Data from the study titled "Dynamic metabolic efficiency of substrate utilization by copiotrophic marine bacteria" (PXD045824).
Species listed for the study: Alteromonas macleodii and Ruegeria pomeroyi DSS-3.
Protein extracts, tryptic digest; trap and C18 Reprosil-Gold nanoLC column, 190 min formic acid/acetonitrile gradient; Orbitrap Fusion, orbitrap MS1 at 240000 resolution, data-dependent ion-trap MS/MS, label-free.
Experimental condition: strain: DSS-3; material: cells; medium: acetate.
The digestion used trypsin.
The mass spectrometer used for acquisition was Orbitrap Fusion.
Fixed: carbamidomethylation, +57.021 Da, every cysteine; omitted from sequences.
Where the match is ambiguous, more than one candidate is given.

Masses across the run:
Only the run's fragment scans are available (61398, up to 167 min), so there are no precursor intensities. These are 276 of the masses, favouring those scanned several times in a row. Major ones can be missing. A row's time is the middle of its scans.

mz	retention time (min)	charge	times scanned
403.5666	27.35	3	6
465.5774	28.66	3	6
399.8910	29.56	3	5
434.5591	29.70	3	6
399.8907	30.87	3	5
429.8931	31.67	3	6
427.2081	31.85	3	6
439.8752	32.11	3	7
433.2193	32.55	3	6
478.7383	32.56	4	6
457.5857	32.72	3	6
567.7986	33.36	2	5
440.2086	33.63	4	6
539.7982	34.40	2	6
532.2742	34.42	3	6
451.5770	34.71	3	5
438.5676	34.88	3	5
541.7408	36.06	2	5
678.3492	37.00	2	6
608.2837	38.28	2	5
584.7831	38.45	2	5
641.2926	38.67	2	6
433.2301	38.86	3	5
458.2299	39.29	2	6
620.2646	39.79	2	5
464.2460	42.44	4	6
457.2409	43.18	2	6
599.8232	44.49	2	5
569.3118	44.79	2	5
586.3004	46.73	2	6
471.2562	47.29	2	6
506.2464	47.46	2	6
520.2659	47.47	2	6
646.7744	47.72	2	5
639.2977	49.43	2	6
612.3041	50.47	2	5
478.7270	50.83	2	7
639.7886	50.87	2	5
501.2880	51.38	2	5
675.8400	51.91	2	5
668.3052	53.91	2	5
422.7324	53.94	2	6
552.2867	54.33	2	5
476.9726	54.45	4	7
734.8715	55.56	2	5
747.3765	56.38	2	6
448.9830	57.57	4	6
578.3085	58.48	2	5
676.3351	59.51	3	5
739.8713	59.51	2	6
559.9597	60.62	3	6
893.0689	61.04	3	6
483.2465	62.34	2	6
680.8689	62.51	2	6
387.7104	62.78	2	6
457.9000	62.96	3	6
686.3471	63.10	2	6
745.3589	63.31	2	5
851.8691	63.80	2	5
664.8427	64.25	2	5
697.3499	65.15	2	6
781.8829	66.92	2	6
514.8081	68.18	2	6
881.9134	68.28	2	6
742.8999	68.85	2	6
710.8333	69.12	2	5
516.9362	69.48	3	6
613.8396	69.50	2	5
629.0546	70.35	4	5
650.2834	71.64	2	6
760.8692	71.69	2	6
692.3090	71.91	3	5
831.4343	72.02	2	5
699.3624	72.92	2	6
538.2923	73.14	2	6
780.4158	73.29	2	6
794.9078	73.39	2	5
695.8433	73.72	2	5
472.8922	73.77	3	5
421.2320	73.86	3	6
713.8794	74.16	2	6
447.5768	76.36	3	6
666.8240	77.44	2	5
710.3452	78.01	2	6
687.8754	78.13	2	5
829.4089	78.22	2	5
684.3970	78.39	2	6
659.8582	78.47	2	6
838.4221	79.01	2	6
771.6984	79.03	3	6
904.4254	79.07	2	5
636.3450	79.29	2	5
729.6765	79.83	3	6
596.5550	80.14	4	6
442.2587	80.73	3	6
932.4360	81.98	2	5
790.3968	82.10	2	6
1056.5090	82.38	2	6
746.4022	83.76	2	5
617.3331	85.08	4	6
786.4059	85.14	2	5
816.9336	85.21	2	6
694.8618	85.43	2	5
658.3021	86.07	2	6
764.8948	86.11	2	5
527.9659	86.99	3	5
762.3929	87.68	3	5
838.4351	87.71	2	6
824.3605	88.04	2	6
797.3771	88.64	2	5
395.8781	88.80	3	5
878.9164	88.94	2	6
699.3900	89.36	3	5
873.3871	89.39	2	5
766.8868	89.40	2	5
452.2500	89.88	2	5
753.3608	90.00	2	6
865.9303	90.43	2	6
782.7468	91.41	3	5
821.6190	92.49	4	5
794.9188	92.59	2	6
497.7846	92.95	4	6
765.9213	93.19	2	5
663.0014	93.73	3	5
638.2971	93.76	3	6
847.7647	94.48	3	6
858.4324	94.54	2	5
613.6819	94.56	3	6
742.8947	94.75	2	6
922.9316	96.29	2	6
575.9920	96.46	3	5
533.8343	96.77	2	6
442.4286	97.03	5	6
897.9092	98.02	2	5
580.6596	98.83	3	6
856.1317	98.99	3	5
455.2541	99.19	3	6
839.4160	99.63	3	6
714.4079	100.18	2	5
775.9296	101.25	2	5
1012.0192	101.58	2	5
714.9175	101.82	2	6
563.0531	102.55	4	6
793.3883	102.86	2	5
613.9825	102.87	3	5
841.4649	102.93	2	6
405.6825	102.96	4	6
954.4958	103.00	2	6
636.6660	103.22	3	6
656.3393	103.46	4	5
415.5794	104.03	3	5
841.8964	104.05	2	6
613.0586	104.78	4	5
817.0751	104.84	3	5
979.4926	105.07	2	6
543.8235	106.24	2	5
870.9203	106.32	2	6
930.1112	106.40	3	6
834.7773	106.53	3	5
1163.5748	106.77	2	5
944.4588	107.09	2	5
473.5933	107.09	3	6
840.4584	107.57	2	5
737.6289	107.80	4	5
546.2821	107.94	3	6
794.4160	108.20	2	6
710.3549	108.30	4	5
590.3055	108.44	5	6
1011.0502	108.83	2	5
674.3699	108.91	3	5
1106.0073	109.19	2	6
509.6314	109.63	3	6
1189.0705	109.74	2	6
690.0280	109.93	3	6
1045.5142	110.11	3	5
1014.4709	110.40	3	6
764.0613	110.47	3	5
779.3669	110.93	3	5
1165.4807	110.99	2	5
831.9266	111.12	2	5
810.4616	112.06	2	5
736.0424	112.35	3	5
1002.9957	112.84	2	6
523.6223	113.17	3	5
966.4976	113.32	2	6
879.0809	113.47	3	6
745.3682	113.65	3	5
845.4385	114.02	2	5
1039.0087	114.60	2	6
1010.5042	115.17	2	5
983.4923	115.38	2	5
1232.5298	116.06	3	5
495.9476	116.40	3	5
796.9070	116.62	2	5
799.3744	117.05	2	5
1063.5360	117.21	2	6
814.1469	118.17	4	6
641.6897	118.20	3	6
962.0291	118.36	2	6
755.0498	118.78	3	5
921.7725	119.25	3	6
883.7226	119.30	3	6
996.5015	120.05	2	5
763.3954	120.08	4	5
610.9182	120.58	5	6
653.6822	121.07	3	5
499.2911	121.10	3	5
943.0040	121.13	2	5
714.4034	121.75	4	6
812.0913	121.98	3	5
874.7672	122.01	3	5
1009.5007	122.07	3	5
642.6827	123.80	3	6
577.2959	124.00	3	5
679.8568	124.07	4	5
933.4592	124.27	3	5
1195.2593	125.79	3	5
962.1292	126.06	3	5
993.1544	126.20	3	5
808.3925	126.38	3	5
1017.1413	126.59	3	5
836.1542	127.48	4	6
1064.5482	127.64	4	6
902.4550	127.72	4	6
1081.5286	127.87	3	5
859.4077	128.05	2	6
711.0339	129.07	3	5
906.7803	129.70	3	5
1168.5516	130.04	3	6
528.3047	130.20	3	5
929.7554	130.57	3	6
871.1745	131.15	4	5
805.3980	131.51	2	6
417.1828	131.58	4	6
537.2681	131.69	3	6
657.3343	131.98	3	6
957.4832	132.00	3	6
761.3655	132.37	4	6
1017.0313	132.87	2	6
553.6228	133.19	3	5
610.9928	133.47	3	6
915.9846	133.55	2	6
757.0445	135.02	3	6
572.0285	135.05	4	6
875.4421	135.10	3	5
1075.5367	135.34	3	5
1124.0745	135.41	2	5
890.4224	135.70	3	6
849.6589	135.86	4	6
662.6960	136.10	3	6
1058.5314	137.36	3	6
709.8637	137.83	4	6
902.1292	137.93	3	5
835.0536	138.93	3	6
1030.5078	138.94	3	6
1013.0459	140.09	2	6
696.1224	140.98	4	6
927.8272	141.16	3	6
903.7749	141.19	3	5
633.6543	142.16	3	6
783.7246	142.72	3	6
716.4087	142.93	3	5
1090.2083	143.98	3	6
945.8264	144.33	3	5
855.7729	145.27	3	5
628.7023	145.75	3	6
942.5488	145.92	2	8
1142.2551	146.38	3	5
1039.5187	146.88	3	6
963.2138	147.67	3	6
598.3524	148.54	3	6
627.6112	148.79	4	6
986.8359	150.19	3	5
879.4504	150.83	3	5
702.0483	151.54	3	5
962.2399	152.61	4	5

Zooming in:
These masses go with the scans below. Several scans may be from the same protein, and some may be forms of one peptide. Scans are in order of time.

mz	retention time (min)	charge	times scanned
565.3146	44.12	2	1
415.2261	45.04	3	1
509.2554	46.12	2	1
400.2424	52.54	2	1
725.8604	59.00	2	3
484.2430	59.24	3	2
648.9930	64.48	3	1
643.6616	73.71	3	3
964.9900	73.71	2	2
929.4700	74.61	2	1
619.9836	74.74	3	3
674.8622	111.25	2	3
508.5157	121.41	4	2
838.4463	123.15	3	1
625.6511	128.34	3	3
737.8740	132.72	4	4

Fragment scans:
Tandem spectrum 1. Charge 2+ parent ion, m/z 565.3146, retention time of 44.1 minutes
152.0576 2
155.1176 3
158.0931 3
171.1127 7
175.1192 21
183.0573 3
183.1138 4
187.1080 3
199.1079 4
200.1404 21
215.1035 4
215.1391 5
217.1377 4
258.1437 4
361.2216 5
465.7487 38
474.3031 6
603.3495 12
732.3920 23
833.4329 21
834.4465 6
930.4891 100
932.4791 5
Fragment annotation:
- 158.09: y_1-NH3
- 171.11: internal PT-CO
- 175.12: y_1
- 183.11: b_2-NH3
- 187.11: internal SV
- 199.11: internal PT
- 200.14: b_2
- 361.22: y_3
- 465.75: y_8++
- 474.30: y_4
- 603.35: y_5
- 732.39: y_6
- 833.43: y_7
- 930.49: y_8
Matches:
1. AKPTEEISVR: 0.99

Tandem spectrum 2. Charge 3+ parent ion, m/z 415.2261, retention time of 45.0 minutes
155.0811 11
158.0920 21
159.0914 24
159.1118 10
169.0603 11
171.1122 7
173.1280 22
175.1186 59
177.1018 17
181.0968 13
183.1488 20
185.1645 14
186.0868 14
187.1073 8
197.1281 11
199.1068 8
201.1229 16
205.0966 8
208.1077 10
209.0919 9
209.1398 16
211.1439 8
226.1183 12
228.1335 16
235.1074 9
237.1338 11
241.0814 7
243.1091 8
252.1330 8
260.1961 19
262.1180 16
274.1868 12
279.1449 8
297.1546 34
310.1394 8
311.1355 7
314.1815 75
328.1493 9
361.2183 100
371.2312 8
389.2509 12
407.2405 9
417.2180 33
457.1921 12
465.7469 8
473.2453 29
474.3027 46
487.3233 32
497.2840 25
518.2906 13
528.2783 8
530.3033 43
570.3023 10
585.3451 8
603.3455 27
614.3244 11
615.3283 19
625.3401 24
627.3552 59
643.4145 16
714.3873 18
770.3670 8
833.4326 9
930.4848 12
Relative to scan 1, the neutral mass is about 114.04 Da heavier. Recurring here: that scan's y_1, y_3, y_4, y_5, y_7, y_8 and y_8++. Shifted by that mass: scan 1's b_2 to 314.18 (b_3 here).
Fragment annotation:
- 158.09: a_2
- 159.11: internal SV-CO
- 169.06: b_2-NH3
- 171.11: internal PT-CO
- 173.13: internal IS-CO
- 175.12: y_1
- 181.10: internal PT-H2O
- 186.09: b_2
- 187.11: internal SV
- 199.11: internal PT
- 201.12: internal IS
- 274.19: y_2
- 297.15: b_3-NH3
- 310.14: internal PTE-H2O
- 314.18: b_3
- 328.15: internal PTE
- 361.22: y_3
- 417.22: y_7++
- 457.19: internal PTEE
- 465.75: y_8++
- 474.30: y_4
- 603.35: y_5
- 770.37: b_7
- 833.43: y_7
- 930.48: y_8
Matches:
1. NAKPTEEISVR: 0.99

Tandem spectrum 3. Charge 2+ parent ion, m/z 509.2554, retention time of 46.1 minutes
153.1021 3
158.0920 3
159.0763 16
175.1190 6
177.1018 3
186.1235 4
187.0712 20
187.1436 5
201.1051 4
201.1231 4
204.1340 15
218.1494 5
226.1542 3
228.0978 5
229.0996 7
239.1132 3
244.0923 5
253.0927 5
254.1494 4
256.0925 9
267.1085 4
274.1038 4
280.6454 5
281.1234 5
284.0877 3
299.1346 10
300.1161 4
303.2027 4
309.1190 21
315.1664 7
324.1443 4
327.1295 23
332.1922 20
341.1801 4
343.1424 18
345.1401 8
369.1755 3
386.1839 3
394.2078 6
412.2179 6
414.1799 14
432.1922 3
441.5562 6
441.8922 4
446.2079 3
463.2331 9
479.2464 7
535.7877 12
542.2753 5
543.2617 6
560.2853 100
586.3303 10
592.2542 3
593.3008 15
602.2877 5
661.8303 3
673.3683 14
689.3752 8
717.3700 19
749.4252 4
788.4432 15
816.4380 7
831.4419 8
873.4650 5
Fragment annotation:
- 159.08: a_2
- 187.07: b_2
- 201.11: internal PM-CO
- 201.12: y_2-NH3
- 218.15: y_2
- 229.10: internal PM
- 244.09: b_3
- 256.09: internal DGT-H2O
- 274.10: internal DGT
- 280.65: y_5++
- 315.17: y_3-NH3
- 327.13: b_4-H2O
- 332.19: y_3
- 343.14: internal PMN
- 345.14: b_4
- 414.18: internal PMNA
- 446.21: y_4-NH3
- 463.23: y_4
- 543.26: y_5-NH3
- 560.29: y_5
- 673.37: y_6
- 831.44: y_8
Matches:
1. ADGTIPMNAK: 0.99

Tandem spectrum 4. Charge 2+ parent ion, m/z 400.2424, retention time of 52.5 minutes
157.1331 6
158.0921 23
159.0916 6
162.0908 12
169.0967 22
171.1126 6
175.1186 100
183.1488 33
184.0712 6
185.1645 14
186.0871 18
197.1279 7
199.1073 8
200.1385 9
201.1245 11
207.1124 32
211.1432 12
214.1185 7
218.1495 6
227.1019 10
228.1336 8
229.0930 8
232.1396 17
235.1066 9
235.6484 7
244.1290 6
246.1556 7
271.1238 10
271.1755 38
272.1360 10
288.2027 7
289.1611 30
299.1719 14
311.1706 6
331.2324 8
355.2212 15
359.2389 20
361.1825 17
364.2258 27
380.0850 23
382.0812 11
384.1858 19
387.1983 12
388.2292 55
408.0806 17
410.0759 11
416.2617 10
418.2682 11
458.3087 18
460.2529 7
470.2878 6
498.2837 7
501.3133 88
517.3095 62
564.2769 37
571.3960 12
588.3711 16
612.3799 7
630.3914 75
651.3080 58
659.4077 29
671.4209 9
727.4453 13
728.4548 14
Fragment annotation:
- 158.09: a_3
- 175.12: y_1
- 186.09: b_3
- 214.12: internal VGG
- 228.13: internal GGI
- 232.14: y_2
- 271.18: a_4
- 272.14: y_3-NH3
- 289.16: y_3
- 299.17: b_4
- 388.23: y_4
- 501.31: y_5
- 671.42: y_7
Matches:
1. AGGILVGGR: 0.99

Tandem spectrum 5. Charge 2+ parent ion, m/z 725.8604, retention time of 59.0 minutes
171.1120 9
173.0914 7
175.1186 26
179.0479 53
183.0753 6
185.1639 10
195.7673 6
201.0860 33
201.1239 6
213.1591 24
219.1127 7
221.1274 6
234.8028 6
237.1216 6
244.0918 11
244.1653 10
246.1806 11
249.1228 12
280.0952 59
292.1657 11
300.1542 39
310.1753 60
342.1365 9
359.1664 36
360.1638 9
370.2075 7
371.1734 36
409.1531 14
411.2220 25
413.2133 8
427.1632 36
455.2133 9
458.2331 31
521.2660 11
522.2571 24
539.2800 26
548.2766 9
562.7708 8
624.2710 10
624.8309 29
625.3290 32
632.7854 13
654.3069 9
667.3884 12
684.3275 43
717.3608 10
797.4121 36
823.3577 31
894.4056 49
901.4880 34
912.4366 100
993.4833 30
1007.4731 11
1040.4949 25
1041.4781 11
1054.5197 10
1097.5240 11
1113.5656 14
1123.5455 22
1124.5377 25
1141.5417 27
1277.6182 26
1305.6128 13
Fragment annotation:
- 244.09: internal DQ
- 292.17: y_2-H2O
- 310.18: y_2
- 342.14: b_3-NH3
- 359.17: b_3
- 411.22: y_3
- 455.21: internal PEID
- 458.23: b_4
- 521.27: y_4-H2O
- 522.26: y_4-NH3
- 539.28: y_4
- 624.83: y_10++
- 625.33: y_10++ 13C
- 654.31: y_5
- 684.33: b_6
- 797.41: b_7
- 912.44: b_8
- 993.48: y_8
- 1040.49: b_9
- 1141.54: b_10
Matches:
1. SDRVPEIDQTYK: 0.99

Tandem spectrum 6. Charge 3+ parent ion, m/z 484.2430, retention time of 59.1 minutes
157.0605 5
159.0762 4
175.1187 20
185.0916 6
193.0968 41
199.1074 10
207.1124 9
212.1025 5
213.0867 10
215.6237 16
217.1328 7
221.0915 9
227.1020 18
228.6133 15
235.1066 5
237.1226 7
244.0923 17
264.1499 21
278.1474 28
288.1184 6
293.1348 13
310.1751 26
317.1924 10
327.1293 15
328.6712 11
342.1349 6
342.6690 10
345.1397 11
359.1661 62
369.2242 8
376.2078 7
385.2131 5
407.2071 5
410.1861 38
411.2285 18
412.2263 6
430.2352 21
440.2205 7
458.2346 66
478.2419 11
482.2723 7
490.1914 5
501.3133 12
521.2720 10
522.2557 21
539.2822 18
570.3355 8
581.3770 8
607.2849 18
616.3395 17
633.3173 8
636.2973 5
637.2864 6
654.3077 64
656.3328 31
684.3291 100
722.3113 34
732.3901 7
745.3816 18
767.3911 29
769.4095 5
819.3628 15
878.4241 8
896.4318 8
The same neutral mass as scan 5, in a different charge state and at about the same time. Shared peaks include scan 5's b_3, b_4, b_6, y_2, y_4 and y_5.
Fragment annotation:
- 199.11: internal PE-CO
- 227.10: internal PE
- 244.09: internal DQ
- 278.15: b_5++
- 310.18: y_2
- 327.13: internal DQT-H2O
- 342.67: b_6++
- 345.14: internal DQT
- 359.17: b_3
- 440.22: b_4-H2O
- 458.23: b_4
- 478.24: precursor-H2O+++
- 482.27: internal RVPE
- 521.27: y_4-H2O
- 522.26: y_4-NH3
- 539.28: y_4
- 636.30: y_5-H2O
- 637.29: y_5-NH3
- 654.31: y_5
- 656.33: a_6
- 684.33: b_6
- 767.39: y_6
- 878.42: y_7-H2O
- 896.43: y_7
Matches:
1. SDRVPEIDQTYK: 0.99
Probably mixed in: FPDEATMR (2+), giving y_1 175.12, y_3 407.21, y_5 607.28, y_6 722.31, y_7 819.36

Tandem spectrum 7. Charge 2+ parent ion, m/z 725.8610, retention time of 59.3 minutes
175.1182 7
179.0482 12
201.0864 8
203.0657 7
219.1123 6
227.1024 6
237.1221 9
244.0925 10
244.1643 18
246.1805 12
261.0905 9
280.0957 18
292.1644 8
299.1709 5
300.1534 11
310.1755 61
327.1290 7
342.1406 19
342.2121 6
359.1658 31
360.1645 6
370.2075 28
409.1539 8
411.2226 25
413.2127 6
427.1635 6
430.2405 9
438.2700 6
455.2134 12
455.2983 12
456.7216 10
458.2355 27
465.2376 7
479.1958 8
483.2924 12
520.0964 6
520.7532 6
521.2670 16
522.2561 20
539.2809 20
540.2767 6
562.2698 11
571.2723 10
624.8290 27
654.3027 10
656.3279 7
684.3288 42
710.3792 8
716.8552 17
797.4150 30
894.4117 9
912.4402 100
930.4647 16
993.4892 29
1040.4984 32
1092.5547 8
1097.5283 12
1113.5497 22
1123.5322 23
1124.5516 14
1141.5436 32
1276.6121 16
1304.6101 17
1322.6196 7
The same neutral mass as scan 6, at another charge and at about the same time. Recurring here: that scan's b_3, b_4, b_6, y_2, y_4 and y_5.
Fragment annotation:
- 203.07: b_2
- 227.10: internal PE
- 244.09: internal DQ
- 292.16: y_2-H2O
- 310.18: y_2
- 342.14: b_3-NH3
- 359.17: b_3
- 411.22: y_3
- 430.24: a_4
- 455.21: internal PEID
- 456.72: b_8++
- 458.24: b_4
- 520.75: b_9++
- 521.27: y_4-H2O
- 522.26: y_4-NH3
- 539.28: y_4
- 562.27: b_10-H2O++
- 571.27: b_10++
- 624.83: y_10++
- 654.30: y_5
- 684.33: b_6
- 716.86: precursor-H2O++
- 797.42: b_7
- 912.44: b_8
- 993.49: y_8
- 1040.50: b_9
- 1092.55: y_9
- 1113.55: a_10
- 1123.53: b_10-H2O
- 1141.54: b_10
- 1276.61: a_11
- 1304.61: b_11
Matches:
1. SDRVPEIDQTYK: 0.99

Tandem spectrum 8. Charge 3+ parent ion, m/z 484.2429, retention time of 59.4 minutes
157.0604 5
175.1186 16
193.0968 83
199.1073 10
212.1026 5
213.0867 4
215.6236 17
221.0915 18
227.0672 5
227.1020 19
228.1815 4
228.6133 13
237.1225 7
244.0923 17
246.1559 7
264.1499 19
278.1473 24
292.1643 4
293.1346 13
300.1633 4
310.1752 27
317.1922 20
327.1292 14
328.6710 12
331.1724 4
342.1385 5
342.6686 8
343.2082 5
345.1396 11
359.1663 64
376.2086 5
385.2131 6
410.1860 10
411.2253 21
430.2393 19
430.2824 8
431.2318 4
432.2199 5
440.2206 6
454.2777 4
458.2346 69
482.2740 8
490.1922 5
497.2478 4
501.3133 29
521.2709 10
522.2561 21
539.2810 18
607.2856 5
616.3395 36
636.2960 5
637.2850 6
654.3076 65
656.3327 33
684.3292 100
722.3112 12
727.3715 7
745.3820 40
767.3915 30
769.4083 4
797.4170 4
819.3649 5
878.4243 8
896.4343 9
The same precursor as scan 6 and at about the same time. The peaks in common include that scan's b_5++, b_6, b_6++, y_2, y_4, y_5, y_6 and y_7.
Fragment annotation:
- 199.11: internal PE-CO
- 227.10: internal PE
- 244.09: internal DQ
- 278.15: b_5++
- 292.16: y_2-H2O
- 310.18: y_2
- 327.13: internal DQT-H2O
- 331.17: a_3
- 342.14: b_3-NH3
- 342.67: b_6++
- 345.14: internal DQT
- 359.17: b_3
- 411.23: y_3
- 430.24: a_4
- 440.22: b_4-H2O
- 458.23: b_4
- 482.27: internal RVPE
- 497.25: y_8++
- 521.27: y_4-H2O
- 522.26: y_4-NH3
- 539.28: y_4
- 636.30: y_5-H2O
- 637.29: y_5-NH3
- 654.31: y_5
- 656.33: a_6
- 684.33: b_6
- 767.39: y_6
- 797.42: b_7
- 878.42: y_7-H2O
- 896.43: y_7
Matches:
1. SDRVPEIDQTYK: 0.99

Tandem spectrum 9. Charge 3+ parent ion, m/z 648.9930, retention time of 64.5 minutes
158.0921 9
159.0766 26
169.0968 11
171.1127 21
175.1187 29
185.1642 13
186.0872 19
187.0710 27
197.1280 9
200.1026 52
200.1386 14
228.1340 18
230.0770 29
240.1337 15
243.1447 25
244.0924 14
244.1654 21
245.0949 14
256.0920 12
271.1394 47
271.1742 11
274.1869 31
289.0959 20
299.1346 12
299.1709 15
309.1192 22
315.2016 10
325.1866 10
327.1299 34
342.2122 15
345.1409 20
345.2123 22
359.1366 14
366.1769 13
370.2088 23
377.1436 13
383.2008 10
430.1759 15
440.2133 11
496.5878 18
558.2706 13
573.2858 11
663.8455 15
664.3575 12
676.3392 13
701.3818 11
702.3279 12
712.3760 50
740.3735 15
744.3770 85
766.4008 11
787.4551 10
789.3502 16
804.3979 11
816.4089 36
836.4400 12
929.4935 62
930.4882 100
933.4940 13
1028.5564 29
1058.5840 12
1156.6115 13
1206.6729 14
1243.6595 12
Against scan 2, the neutral mass is about 701.30 Da heavier. Shared peaks include that scan's y_1, y_2 and y_8.
Fragment annotation:
- 158.09: y_1-NH3
- 159.08: a_2
- 175.12: y_1
- 187.07: b_2
- 244.09: b_3
- 274.19: y_2
- 327.13: b_4-H2O
- 345.14: b_4
- 359.14: internal PM[Oxidation]N
- 430.18: internal PM[Oxidation]NA
- 440.21: b_5-H2O
- 558.27: internal PM[Oxidation]NAK
- 712.38: y_13-CH4SO++
- 744.38: y_13++
- 816.41: y_7-NH3
- 930.49: y_8
- 1058.58: y_9
- 1243.66: y_11
Matches:
1. ADGTIPM[Oxidation]NAKPTEEISVR: 0.99
Probably mixed in: AAGAVIDDAAVTPK (2+), giving b_3 200.10, y_2 244.17, b_4 271.14, y_3 345.21, b_5 370.21, y_7 701.38, y_9 929.49, y_10 1028.56, y_12 1156.61

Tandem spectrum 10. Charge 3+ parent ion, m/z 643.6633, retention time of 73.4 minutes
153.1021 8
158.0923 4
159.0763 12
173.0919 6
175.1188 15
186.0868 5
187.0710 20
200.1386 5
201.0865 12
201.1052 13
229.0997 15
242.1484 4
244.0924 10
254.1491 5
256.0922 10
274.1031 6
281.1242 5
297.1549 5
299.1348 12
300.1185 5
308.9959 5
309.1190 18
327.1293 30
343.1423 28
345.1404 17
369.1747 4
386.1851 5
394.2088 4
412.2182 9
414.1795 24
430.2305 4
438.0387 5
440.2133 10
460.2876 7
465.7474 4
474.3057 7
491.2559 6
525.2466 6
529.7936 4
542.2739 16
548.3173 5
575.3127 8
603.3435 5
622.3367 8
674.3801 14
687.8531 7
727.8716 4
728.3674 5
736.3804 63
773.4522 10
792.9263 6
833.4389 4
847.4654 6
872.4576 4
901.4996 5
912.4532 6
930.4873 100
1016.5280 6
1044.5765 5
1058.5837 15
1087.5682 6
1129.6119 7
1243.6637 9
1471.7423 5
Against scan 9, the neutral mass is about 15.99 Da lighter. Recurring here: scan 9's b_2, b_3, b_4, y_1, y_8, y_9 and y_11. Moved by the same mass, divided by the ion's charge: that scan's y_13++ to 736.38.
Fragment annotation:
- 158.09: y_1-NH3
- 159.08: a_2
- 175.12: y_1
- 186.09: internal NA
- 187.07: b_2
- 200.14: internal AK
- 201.11: internal PM-CO
- 229.10: internal PM
- 244.09: b_3
- 256.09: internal DGT-H2O
- 274.10: internal DGT
- 327.13: b_4-H2O
- 343.14: internal PMN
- 345.14: b_4
- 414.18: internal PMNA
- 440.21: b_5-H2O
- 465.75: y_8++
- 474.31: y_4
- 529.79: y_9++
- 542.27: internal PMNAK
- 603.34: y_5
- 622.34: y_11++
- 687.85: y_12++
- 727.87: y_13-NH3++
- 728.37: y_13-NH3++ 13C
- 736.38: y_13++
- 792.93: y_14++
- 833.44: y_7
- 930.49: y_8
- 1058.58: y_9
- 1129.61: y_10
- 1243.66: y_11
- 1471.74: y_13
Matches:
1. ADGTIPMNAKPTEEISVR: 0.99

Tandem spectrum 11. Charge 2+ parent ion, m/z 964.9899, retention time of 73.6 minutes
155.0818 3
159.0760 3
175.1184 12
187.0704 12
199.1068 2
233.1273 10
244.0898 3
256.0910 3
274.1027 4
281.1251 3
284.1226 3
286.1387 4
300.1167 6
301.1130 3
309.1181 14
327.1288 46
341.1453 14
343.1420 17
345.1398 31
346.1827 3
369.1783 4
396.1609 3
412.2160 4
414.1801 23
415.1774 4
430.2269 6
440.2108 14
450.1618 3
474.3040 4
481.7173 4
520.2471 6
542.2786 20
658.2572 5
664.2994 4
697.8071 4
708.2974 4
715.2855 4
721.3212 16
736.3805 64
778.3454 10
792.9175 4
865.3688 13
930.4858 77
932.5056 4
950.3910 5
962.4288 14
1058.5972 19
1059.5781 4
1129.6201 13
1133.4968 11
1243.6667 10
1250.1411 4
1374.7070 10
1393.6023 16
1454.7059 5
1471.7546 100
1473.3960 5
Same neutral mass as scan 10, in a different charge state and at about the same time. The peaks in common include that scan's y_4, y_8, y_9, y_10, y_11, y_13, y_13++ and y_14++.
Fragment annotation:
- 159.08: a_2
- 175.12: y_1
- 187.07: b_2
- 199.11: internal PT
- 244.09: b_3
- 256.09: internal DGT-H2O
- 274.10: internal DGT
- 327.13: b_4-H2O
- 343.14: internal PMN
- 345.14: b_4
- 414.18: internal PMNA
- 440.21: b_5-H2O
- 474.30: y_4
- 542.28: internal PMNAK
- 736.38: y_13++
- 792.92: y_14++
- 930.49: y_8
- 1058.60: y_9
- 1129.62: y_10
- 1243.67: y_11
- 1374.71: y_12
- 1454.71: y_13-NH3
- 1471.75: y_13
Matches:
1. ADGTIPMNAKPTEEISVR: 0.99

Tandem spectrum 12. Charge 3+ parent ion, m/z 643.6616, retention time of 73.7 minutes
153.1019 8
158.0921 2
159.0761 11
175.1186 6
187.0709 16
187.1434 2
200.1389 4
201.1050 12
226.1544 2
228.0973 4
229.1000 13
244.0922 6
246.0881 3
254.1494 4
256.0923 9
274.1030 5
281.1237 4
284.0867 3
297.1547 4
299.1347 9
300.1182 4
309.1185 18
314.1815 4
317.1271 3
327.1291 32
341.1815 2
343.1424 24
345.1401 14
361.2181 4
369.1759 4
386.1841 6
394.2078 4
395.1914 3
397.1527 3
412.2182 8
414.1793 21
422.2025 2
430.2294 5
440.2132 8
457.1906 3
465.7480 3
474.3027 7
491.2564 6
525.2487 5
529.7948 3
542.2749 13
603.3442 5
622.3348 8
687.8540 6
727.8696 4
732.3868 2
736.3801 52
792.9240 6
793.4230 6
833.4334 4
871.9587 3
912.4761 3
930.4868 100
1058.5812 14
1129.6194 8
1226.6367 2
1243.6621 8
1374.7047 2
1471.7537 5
The same neutral mass as scan 11, in a different charge state and at about the same time. The peaks in common include that scan's y_8, y_9, y_10, y_11, y_12, y_13, y_13++ and y_14++.
Fragment annotation:
- 158.09: y_1-NH3
- 159.08: a_2
- 175.12: y_1
- 187.07: b_2
- 200.14: internal AK
- 201.11: internal PM-CO
- 226.15: internal KP
- 229.10: internal PM
- 244.09: b_3
- 246.09: internal MN
- 256.09: internal DGT-H2O
- 274.10: internal DGT
- 314.18: internal NAK
- 317.13: internal MNA
- 327.13: b_4-H2O
- 343.14: internal PMN
- 345.14: b_4
- 361.22: y_3
- 414.18: internal PMNA
- 440.21: b_5-H2O
- 457.19: internal PTEE
- 465.75: y_8++
- 474.30: y_4
- 529.79: y_9++
- 542.27: internal PMNAK
- 603.34: y_5
- 622.33: y_11++
- 687.85: y_12++
- 727.87: y_13-NH3++
- 732.39: y_6
- 736.38: y_13++
- 792.92: y_14++
- 793.42: y_14++ 13C
- 833.43: y_7
- 871.96: y_16++
- 912.48: y_8-H2O
- 930.49: y_8
- 1058.58: y_9
- 1129.62: y_10
- 1226.64: y_11-NH3
- 1243.66: y_11
- 1374.70: y_12
- 1471.75: y_13
Matches:
1. ADGTIPMNAKPTEEISVR: 0.99

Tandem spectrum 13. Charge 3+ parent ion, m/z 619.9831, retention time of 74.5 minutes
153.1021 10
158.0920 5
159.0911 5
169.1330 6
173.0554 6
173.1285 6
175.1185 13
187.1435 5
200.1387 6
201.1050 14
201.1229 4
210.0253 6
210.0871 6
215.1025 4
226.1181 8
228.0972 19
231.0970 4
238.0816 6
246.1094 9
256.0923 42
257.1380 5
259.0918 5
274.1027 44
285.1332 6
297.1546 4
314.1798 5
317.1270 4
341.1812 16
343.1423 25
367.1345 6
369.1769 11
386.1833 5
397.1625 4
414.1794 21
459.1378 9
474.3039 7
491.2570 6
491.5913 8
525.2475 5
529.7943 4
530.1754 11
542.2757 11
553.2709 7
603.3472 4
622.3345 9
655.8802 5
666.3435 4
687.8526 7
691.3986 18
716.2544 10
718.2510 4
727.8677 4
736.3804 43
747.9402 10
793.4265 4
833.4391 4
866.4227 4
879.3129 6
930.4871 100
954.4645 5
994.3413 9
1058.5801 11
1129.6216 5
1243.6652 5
Compared with scan 12, this peptide measures about 71.04 Da lighter. Recurring here: scan 12's y_8, y_9, y_9++, y_10, y_11, y_11++, y_12++ and y_13++. Shifted by that mass: scan 12's b_3 to 173.06 (b_2 here), b_4 to 274.10 (b_3 here).
Fragment annotation:
- 158.09: y_1-NH3
- 173.06: b_2
- 173.13: internal IS-CO
- 175.12: y_1
- 200.14: internal AK
- 201.12: internal IS
- 231.10: internal TE
- 246.11: a_3
- 256.09: b_3-H2O
- 259.09: internal EE
- 274.10: b_3
- 314.18: internal NAK
- 317.13: internal MNA
- 343.14: internal PMN
- 369.18: b_4-H2O
- 414.18: internal PMNA
- 474.30: y_4
- 529.79: y_9++
- 542.28: internal PMNAK
- 603.35: y_5
- 622.33: y_11++
- 687.85: y_12++
- 727.87: y_13-NH3++
- 736.38: y_13++
- 833.44: y_7
- 930.49: y_8
- 1058.58: y_9
- 1129.62: y_10
- 1243.67: y_11
Matches:
1. DGTIPMNAKPTEEISVR: 0.99

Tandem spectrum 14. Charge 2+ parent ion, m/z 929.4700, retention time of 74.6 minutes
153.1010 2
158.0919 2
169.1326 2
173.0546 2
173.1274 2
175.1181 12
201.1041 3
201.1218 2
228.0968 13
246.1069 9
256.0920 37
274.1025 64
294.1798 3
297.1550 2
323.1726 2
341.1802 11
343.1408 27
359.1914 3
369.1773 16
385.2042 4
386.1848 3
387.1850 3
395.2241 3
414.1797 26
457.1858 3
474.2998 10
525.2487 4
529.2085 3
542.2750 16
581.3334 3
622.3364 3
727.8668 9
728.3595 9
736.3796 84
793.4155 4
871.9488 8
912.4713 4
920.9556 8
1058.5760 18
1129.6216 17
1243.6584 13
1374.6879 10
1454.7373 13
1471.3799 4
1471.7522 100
The same neutral mass as scan 13, in a different charge state and at about the same time. The peaks in common include scan 13's b_3, y_1, y_4, y_9, y_10, y_11, y_11++ and y_13++.
Fragment annotation:
- 158.09: y_1-NH3
- 173.05: b_2
- 173.13: internal IS-CO
- 175.12: y_1
- 201.12: internal IS
- 246.11: a_3
- 256.09: b_3-H2O
- 274.10: b_3
- 343.14: internal PMN
- 359.19: a_4
- 369.18: b_4-H2O
- 387.19: b_4
- 414.18: internal PMNA
- 474.30: y_4
- 542.28: internal PMNAK
- 622.34: y_11++
- 727.87: y_13-NH3++
- 736.38: y_13++
- 871.95: y_16++
- 912.47: y_8-H2O
- 920.96: precursor-NH3++
- 1058.58: y_9
- 1129.62: y_10
- 1243.66: y_11
- 1374.69: y_12
- 1454.74: y_13-NH3
- 1471.75: y_13
Matches:
1. DGTIPMNAKPTEEISVR: 0.99

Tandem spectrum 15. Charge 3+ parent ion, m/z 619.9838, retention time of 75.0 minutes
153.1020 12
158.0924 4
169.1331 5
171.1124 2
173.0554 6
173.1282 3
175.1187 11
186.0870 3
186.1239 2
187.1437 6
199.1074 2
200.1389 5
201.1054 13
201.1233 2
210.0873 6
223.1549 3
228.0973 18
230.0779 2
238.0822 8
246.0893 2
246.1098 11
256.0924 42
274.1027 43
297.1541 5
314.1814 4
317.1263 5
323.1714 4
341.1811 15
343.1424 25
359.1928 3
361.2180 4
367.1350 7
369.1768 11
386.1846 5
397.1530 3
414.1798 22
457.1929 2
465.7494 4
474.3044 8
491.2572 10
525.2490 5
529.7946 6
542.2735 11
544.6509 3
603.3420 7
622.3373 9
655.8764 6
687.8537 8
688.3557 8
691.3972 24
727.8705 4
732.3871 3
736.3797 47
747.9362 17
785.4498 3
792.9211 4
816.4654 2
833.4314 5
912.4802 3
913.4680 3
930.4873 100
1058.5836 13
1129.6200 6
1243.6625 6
The same precursor as scan 13. Shared peaks include that scan's y_8, y_9, y_9++, y_10, y_11, y_11++, y_12++ and y_13++.
Fragment annotation:
- 158.09: y_1-NH3
- 171.11: internal PT-CO
- 173.06: b_2
- 173.13: internal IS-CO
- 175.12: y_1
- 186.09: internal NA
- 199.11: internal PT
- 200.14: internal AK
- 201.12: internal IS
- 246.09: internal MN
- 246.11: a_3
- 256.09: b_3-H2O
- 274.10: b_3
- 314.18: internal NAK
- 317.13: internal MNA
- 343.14: internal PMN
- 361.22: y_3
- 369.18: b_4-H2O
- 414.18: internal PMNA
- 457.19: internal PTEE
- 465.75: y_8++
- 474.30: y_4
- 529.79: y_9++
- 542.27: internal PMNAK
- 603.34: y_5
- 622.34: y_11++
- 687.85: y_12++
- 688.36: y_12++ 13C
- 727.87: y_13-NH3++
- 732.39: y_6
- 736.38: y_13++
- 792.92: y_14++
- 833.43: y_7
- 912.48: y_8-H2O
- 913.47: y_8-NH3
- 930.49: y_8
- 1058.58: y_9
- 1129.62: y_10
- 1243.66: y_11
Matches:
1. DGTIPMNAKPTEEISVR: 0.99

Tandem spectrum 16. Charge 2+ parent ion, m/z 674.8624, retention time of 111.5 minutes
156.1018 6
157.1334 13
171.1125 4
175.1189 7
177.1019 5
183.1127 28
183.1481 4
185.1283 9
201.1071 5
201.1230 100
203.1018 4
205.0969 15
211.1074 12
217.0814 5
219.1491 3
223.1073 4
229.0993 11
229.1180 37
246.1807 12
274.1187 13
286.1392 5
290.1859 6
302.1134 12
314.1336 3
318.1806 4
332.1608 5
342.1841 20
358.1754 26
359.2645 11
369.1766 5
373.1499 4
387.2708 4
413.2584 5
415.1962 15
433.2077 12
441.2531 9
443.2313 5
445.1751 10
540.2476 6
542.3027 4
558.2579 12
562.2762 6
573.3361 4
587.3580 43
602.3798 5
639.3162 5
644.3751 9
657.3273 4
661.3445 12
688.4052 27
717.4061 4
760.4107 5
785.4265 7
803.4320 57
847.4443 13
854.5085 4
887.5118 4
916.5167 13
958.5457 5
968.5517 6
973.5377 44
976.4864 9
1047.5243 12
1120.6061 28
Fragment annotation:
- 171.11: internal GI
- 177.10: internal FG-CO
- 201.11: internal PM-CO
- 201.12: a_2
- 205.10: internal FG
- 211.11: b_2-H2O
- 217.08: internal DT
- 229.10: internal PM
- 229.12: b_2
- 246.18: y_2
- 286.14: internal GID
- 314.13: internal DTP
- 318.18: internal FGI
- 342.18: internal PML
- 358.18: b_3-H2O
- 359.26: y_3
- 415.20: b_4-H2O
- 433.21: b_4
- 441.25: internal PMLV
- 443.23: internal TPML
- 445.18: internal DTPM
- 587.36: y_5
- 688.41: y_6
- 785.43: y_7-H2O
- 803.43: y_7
- 916.52: y_8
- 973.54: y_9
- 1120.61: y_10
Matches:
1. EVFGIDTPMLVK: 0.99
Probably mixed in: DWAESVVANMAR (2+), giving y_1 175.12, b_2 302.11, b_3 373.15, y_5 562.28, y_6 661.34, y_7 760.41, y_8 847.44, y_9 976.49, y_10 1047.52

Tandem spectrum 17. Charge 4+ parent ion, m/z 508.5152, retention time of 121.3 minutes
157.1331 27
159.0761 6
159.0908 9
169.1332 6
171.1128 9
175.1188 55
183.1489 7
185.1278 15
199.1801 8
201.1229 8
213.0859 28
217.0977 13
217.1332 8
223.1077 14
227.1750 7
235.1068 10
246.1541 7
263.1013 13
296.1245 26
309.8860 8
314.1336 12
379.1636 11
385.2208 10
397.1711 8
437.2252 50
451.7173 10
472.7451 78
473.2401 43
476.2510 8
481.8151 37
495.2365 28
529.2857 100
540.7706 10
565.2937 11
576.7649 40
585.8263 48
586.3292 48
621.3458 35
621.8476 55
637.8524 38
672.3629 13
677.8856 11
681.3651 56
Fragment annotation:
- 175.12: y_1
- 235.11: a_2
- 263.10: b_2
- 296.12: internal PDT-H2O
- 314.13: internal PDT
- 437.23: y_7++
- 472.75: y_8++
- 529.29: y_9++
- 565.29: y_4-NH3
- 585.83: y_10++
- 586.33: y_10++ 13C
- 621.35: y_11++
- 677.89: y_12++
Matches:
1. FDPDTTLAILAGFSHNRR: 0.90

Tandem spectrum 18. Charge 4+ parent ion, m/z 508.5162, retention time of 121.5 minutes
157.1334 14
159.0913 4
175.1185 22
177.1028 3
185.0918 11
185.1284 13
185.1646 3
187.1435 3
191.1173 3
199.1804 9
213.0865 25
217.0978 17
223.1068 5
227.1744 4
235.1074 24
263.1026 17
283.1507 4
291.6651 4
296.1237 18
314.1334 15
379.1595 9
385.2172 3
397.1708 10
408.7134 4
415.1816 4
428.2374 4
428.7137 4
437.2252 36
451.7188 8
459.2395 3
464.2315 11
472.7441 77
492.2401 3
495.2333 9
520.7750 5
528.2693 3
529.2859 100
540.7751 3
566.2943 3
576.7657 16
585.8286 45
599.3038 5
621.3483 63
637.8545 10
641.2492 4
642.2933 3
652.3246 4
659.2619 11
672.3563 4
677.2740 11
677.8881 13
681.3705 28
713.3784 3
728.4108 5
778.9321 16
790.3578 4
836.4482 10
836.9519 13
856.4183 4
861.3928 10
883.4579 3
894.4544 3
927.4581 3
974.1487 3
The same precursor as scan 17 and at about the same time. Shared peaks include scan 17's b_2, y_1, y_7++, y_8++, y_9++, y_10++, y_11++ and y_12++.
Fragment annotation:
- 157.13: internal LA-CO
- 175.12: y_1
- 185.09: internal DP-CO
- 185.13: internal LA
- 199.18: internal IL-CO
- 213.09: internal DP
- 227.17: internal IL
- 235.11: a_2
- 263.10: b_2
- 283.15: y_4-NH3++
- 291.67: y_4++
- 296.12: internal PDT-H2O
- 314.13: internal PDT
- 408.71: y_6++
- 415.18: internal PDTT
- 428.24: y_3-NH3
- 428.71: y_7-NH3++
- 437.23: y_7++
- 464.23: y_8-NH3++
- 472.74: y_8++
- 520.78: y_9-NH3++
- 528.27: internal PDTTL
- 529.29: y_9++
- 585.83: y_10++
- 599.30: internal PDTTLA
- 621.35: y_11++
- 652.32: y_5-NH3
- 659.26: b_6-H2O
- 677.27: b_6
- 677.89: y_12++
- 728.41: y_13++
- 778.93: y_14++
- 790.36: b_7
- 836.45: y_15++
- 836.95: y_15++ 13C
- 856.42: y_7-NH3
- 861.39: b_8
- 927.46: y_8-NH3
Matches:
1. FDPDTTLAILAGFSHNRR: 0.99

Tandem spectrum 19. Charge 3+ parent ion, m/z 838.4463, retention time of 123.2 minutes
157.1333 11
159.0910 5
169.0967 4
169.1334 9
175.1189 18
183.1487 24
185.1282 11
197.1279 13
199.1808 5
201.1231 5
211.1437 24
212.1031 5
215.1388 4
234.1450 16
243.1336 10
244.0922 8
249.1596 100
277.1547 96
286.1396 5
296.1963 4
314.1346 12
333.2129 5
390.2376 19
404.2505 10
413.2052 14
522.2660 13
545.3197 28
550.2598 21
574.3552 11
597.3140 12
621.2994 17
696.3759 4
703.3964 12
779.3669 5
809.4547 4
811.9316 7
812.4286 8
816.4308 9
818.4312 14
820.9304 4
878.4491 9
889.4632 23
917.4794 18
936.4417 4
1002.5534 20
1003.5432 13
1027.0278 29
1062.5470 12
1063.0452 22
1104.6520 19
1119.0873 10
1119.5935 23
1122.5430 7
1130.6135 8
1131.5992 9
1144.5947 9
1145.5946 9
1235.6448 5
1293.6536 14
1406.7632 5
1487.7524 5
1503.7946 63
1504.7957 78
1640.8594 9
Fragment annotation:
- 157.13: internal IA-CO
- 159.09: imm. W
- 169.10: internal AP
- 175.12: y_1
- 183.15: internal PI-CO
- 185.13: internal IA
- 201.12: internal VT
- 211.14: internal PI
- 249.16: a_2
- 277.15: b_2
- 314.13: internal PSE
- 390.24: b_3
- 413.21: internal PSEV
- 545.32: y_4
- 550.26: internal PSEVH
- 811.93: y_14-H2O++
- 812.43: y_14-H2O++ 13C
- 816.43: y_7
- 820.93: y_14++
- 917.48: y_8
- 1027.03: y_18++
- 1062.55: y_19++
- 1063.05: y_19++ 13C
- 1119.09: y_20++
- 1119.59: y_20++ 13C
- 1293.65: y_11
- 1503.79: y_13
- 1504.80: y_13 13C
- 1640.86: y_14
Matches:
1. YLIAPSEVHPIYNVTGVDWLAR: 0.99

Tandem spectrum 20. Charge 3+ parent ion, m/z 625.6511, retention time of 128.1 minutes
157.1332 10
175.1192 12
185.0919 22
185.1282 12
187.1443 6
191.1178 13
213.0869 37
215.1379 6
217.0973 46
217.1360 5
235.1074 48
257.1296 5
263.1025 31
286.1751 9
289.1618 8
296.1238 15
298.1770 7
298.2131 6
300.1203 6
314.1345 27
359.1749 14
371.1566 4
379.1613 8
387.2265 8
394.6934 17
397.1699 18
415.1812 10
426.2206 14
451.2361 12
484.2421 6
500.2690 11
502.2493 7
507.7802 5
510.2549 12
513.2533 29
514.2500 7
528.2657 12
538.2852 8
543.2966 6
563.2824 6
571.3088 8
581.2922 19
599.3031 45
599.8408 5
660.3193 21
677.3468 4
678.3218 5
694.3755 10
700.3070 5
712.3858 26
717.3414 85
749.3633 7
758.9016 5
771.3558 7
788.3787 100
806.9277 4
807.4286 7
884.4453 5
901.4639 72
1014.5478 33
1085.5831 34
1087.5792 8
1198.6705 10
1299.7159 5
Against scan 17, the neutral mass is about 156.10 Da lighter. Recurring here: scan 17's b_2 and y_1. Moved by the same mass, divided by the ion's charge: that scan's y_7++ to 359.17 (y_6++ here), y_8++ to 394.69 (y_7++ here), y_9++ to 451.24 (y_8++ here), y_10++ to 507.78 (y_9++ here), y_11++ to 543.30 (y_10++ here).
Fragment annotation:
- 157.13: internal LA-CO
- 175.12: y_1
- 185.09: internal DP-CO
- 185.13: internal LA
- 187.14: internal TL-CO
- 213.09: internal DP
- 215.14: internal TL
- 235.11: a_2
- 257.13: y_4++
- 263.10: b_2
- 286.18: internal TLA
- 289.16: y_2
- 296.12: internal PDT-H2O
- 298.21: internal LAI
- 314.13: internal PDT
- 359.17: y_6++
- 387.23: internal TTLA
- 394.69: y_7++
- 415.18: internal PDTT
- 426.22: y_3
- 451.24: y_8++
- 507.78: y_9++
- 513.25: y_4
- 528.27: internal PDTTL
- 538.29: y_15+++
- 543.30: y_10++
- 599.30: internal PDTTLA
- 599.84: y_11++
- 660.32: y_5
- 717.34: y_6
- 771.36: y_7-NH3
- 788.38: y_7
- 806.93: y_15++
- 807.43: y_15++ 13C
- 884.45: y_8-NH3
- 901.46: y_8
- 1014.55: y_9
- 1085.58: y_10
- 1198.67: y_11
- 1299.72: y_12
Matches:
1. FDPDTTLAILAGFSHNR: 0.99

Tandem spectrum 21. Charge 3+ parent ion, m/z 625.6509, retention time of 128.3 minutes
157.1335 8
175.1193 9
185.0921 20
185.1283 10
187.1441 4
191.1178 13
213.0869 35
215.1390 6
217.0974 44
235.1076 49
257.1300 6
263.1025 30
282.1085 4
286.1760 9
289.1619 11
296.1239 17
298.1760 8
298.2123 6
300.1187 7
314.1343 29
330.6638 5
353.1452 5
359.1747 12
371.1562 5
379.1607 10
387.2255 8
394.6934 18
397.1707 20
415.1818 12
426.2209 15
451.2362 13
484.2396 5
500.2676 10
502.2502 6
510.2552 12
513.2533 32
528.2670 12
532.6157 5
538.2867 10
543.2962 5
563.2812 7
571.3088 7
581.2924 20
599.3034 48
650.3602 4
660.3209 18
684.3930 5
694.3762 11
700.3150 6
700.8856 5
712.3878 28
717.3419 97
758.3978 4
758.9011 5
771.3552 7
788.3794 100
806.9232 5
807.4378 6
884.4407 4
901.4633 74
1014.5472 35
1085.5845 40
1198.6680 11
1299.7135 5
Same precursor as scan 20 and at about the same time. Recurring here: scan 20's y_8++, y_9, y_10, y_10++, y_11, y_12, y_15++ and y_15+++.
Fragment annotation:
- 157.13: internal LA-CO
- 175.12: y_1
- 185.09: internal DP-CO
- 185.13: internal LA
- 187.14: internal TL-CO
- 213.09: internal DP
- 215.14: internal TL
- 235.11: a_2
- 257.13: y_4++
- 263.10: b_2
- 286.18: internal TLA
- 289.16: y_2
- 296.12: internal PDT-H2O
- 298.21: internal LAI
- 314.13: internal PDT
- 330.66: y_5++
- 359.17: y_6++
- 387.23: internal TTLA
- 394.69: y_7++
- 415.18: internal PDTT
- 426.22: y_3
- 451.24: y_8++
- 513.25: y_4
- 528.27: internal PDTTL
- 538.29: y_15+++
- 543.30: y_10++
- 599.30: internal PDTTLA
- 650.36: y_12++
- 660.32: y_5
- 700.32: y_6-NH3
- 700.89: y_13++
- 717.34: y_6
- 758.40: y_14++
- 758.90: y_14++ 13C
- 771.36: y_7-NH3
- 788.38: y_7
- 806.92: y_15++
- 884.44: y_8-NH3
- 901.46: y_8
- 1014.55: y_9
- 1085.58: y_10
- 1198.67: y_11
- 1299.71: y_12
Matches:
1. FDPDTTLAILAGFSHNR: 0.99

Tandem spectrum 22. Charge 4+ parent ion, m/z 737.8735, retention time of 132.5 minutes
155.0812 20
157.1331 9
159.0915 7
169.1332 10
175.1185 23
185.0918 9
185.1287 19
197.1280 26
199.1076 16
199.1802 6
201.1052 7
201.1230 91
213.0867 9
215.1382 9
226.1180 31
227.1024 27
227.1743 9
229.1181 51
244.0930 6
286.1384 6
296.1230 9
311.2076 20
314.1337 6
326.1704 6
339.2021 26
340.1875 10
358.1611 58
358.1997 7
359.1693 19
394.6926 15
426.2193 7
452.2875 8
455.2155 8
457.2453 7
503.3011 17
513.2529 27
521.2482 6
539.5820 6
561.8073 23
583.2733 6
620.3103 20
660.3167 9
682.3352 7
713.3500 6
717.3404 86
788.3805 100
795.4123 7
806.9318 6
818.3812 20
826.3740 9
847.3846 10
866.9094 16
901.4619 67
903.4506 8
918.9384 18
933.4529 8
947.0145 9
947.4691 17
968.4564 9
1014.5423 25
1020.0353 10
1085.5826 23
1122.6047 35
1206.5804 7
Compared with scan 20, the neutral mass is about 1073.53 Da heavier. Recurring here: that scan's y_4, y_5, y_6, y_7, y_7++, y_8, y_9 and y_10.
Fragment annotation:
- 169.13: a_2
- 175.12: y_1
- 197.13: b_2
- 296.12: internal PDT-H2O
- 314.13: internal PDT
- 326.17: b_3
- 340.19: internal PEI
- 358.16: internal EID
- 394.69: y_7++
- 426.22: y_3
- 455.22: internal PEID
- 513.25: y_4
- 583.27: internal PEIDQ
- 660.32: y_5
- 682.34: b_6
- 717.34: y_6
- 788.38: y_7
- 866.91: b_15-H2O++
- 901.46: y_8
- 1014.54: y_9
- 1085.58: y_10
Matches:
1. VPEIDQTYKFDPDTTLAILAGFSHNR: 0.99

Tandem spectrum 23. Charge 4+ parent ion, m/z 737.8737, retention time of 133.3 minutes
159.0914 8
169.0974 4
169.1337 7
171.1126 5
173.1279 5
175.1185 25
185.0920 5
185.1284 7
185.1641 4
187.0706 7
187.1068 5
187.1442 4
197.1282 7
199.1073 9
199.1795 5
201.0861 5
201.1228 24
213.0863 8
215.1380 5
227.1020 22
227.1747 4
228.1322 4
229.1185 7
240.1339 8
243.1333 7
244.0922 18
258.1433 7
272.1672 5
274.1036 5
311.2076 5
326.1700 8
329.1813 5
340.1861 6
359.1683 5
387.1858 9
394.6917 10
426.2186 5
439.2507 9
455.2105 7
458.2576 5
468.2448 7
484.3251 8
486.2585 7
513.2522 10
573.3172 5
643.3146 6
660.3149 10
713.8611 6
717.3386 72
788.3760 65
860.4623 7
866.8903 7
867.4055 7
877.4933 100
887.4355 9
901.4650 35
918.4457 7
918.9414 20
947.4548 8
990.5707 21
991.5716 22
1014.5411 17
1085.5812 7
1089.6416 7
The same precursor as scan 22. The peaks in common include scan 22's y_4, y_5, y_6, y_7, y_7++, y_8, y_9 and y_10.
Fragment annotation:
- 169.13: a_2
- 175.12: y_1
- 185.09: internal DP-CO
- 185.13: internal LA
- 187.14: internal TL-CO
- 197.13: b_2
- 199.11: internal PE-CO
- 199.18: internal IL-CO
- 201.12: internal ID-CO
- 213.09: internal DP
- 215.14: internal TL
- 227.10: internal PE
- 227.17: internal IL
- 229.12: internal ID
- 243.13: internal EI
- 244.09: internal DQ
- 326.17: b_3
- 340.19: internal PEI
- 359.17: y_6++
- 394.69: y_7++
- 426.22: y_3
- 439.25: b_4
- 455.21: internal PEID
- 513.25: y_4
- 660.31: y_5
- 717.34: y_6
- 788.38: y_7
- 866.89: b_15-H2O++
- 867.41: b_15-NH3++
- 887.44: b_24+++
- 901.47: y_8
- 1014.54: y_9
- 1085.58: y_10
Matches:
1. VPEIDQTYKFDPDTTLAILAGFSHNR: 0.99

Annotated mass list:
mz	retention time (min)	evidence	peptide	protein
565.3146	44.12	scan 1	AKPTEEISVR	Cobaltochelatase subunit CobS (Q5LPJ5)
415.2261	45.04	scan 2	NAKPTEEISVR	Cobaltochelatase subunit CobS (Q5LPJ5)
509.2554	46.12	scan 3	ADGTIPMNAK	Cobaltochelatase subunit CobS (Q5LPJ5)
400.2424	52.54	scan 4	AGGILVGGR	ABC transporter, periplasmic substrate-binding protein, putative (Q5LT62)
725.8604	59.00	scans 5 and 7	SDRVPEIDQTYK	Cobaltochelatase subunit CobS (Q5LPJ5)
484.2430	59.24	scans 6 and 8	SDRVPEIDQTYK	Cobaltochelatase subunit CobS (Q5LPJ5)
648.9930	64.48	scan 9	ADGTIPM[Oxidation]NAKPTEEISVR	Cobaltochelatase subunit CobS (Q5LPJ5)
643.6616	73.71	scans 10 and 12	ADGTIPMNAKPTEEISVR	Cobaltochelatase subunit CobS (Q5LPJ5)
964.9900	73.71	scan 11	ADGTIPMNAKPTEEISVR	Cobaltochelatase subunit CobS (Q5LPJ5)
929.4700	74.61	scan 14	DGTIPMNAKPTEEISVR	Cobaltochelatase subunit CobS (Q5LPJ5)
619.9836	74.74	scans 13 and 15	DGTIPMNAKPTEEISVR	Cobaltochelatase subunit CobS (Q5LPJ5)
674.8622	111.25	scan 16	EVFGIDTPMLVK	Cobaltochelatase subunit CobS (Q5LPJ5)
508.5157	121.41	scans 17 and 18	FDPDTTLAILAGFSHNRR	Cobaltochelatase subunit CobS (Q5LPJ5)
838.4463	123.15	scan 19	YLIAPSEVHPIYNVTGVDWLAR	ABC transporter, periplasmic substrate-binding protein, putative (Q5LT62)
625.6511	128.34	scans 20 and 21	FDPDTTLAILAGFSHNR	Cobaltochelatase subunit CobS (Q5LPJ5)
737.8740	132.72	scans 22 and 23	VPEIDQTYKFDPDTTLAILAGFSHNR	Cobaltochelatase subunit CobS (Q5LPJ5)

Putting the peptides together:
- Scans 1, 2, 3, 5, 6, 7, 8, 9, 10, 11, 12, 13, 14, 15, 16, 17, 18, 20, 21, 22 and 23: 10 peptides of Cobaltochelatase subunit CobS (SPO2853, Q5LPJ5). These scans cover residues 2-31 and 37-66 of its 328 residues.
- Scans 4 and 19: 2 peptides of ABC transporter, periplasmic substrate-binding protein, putative (SPO1552, Q5LT62). These scans cover residues 71-79 and 149-170 of its 444 residues.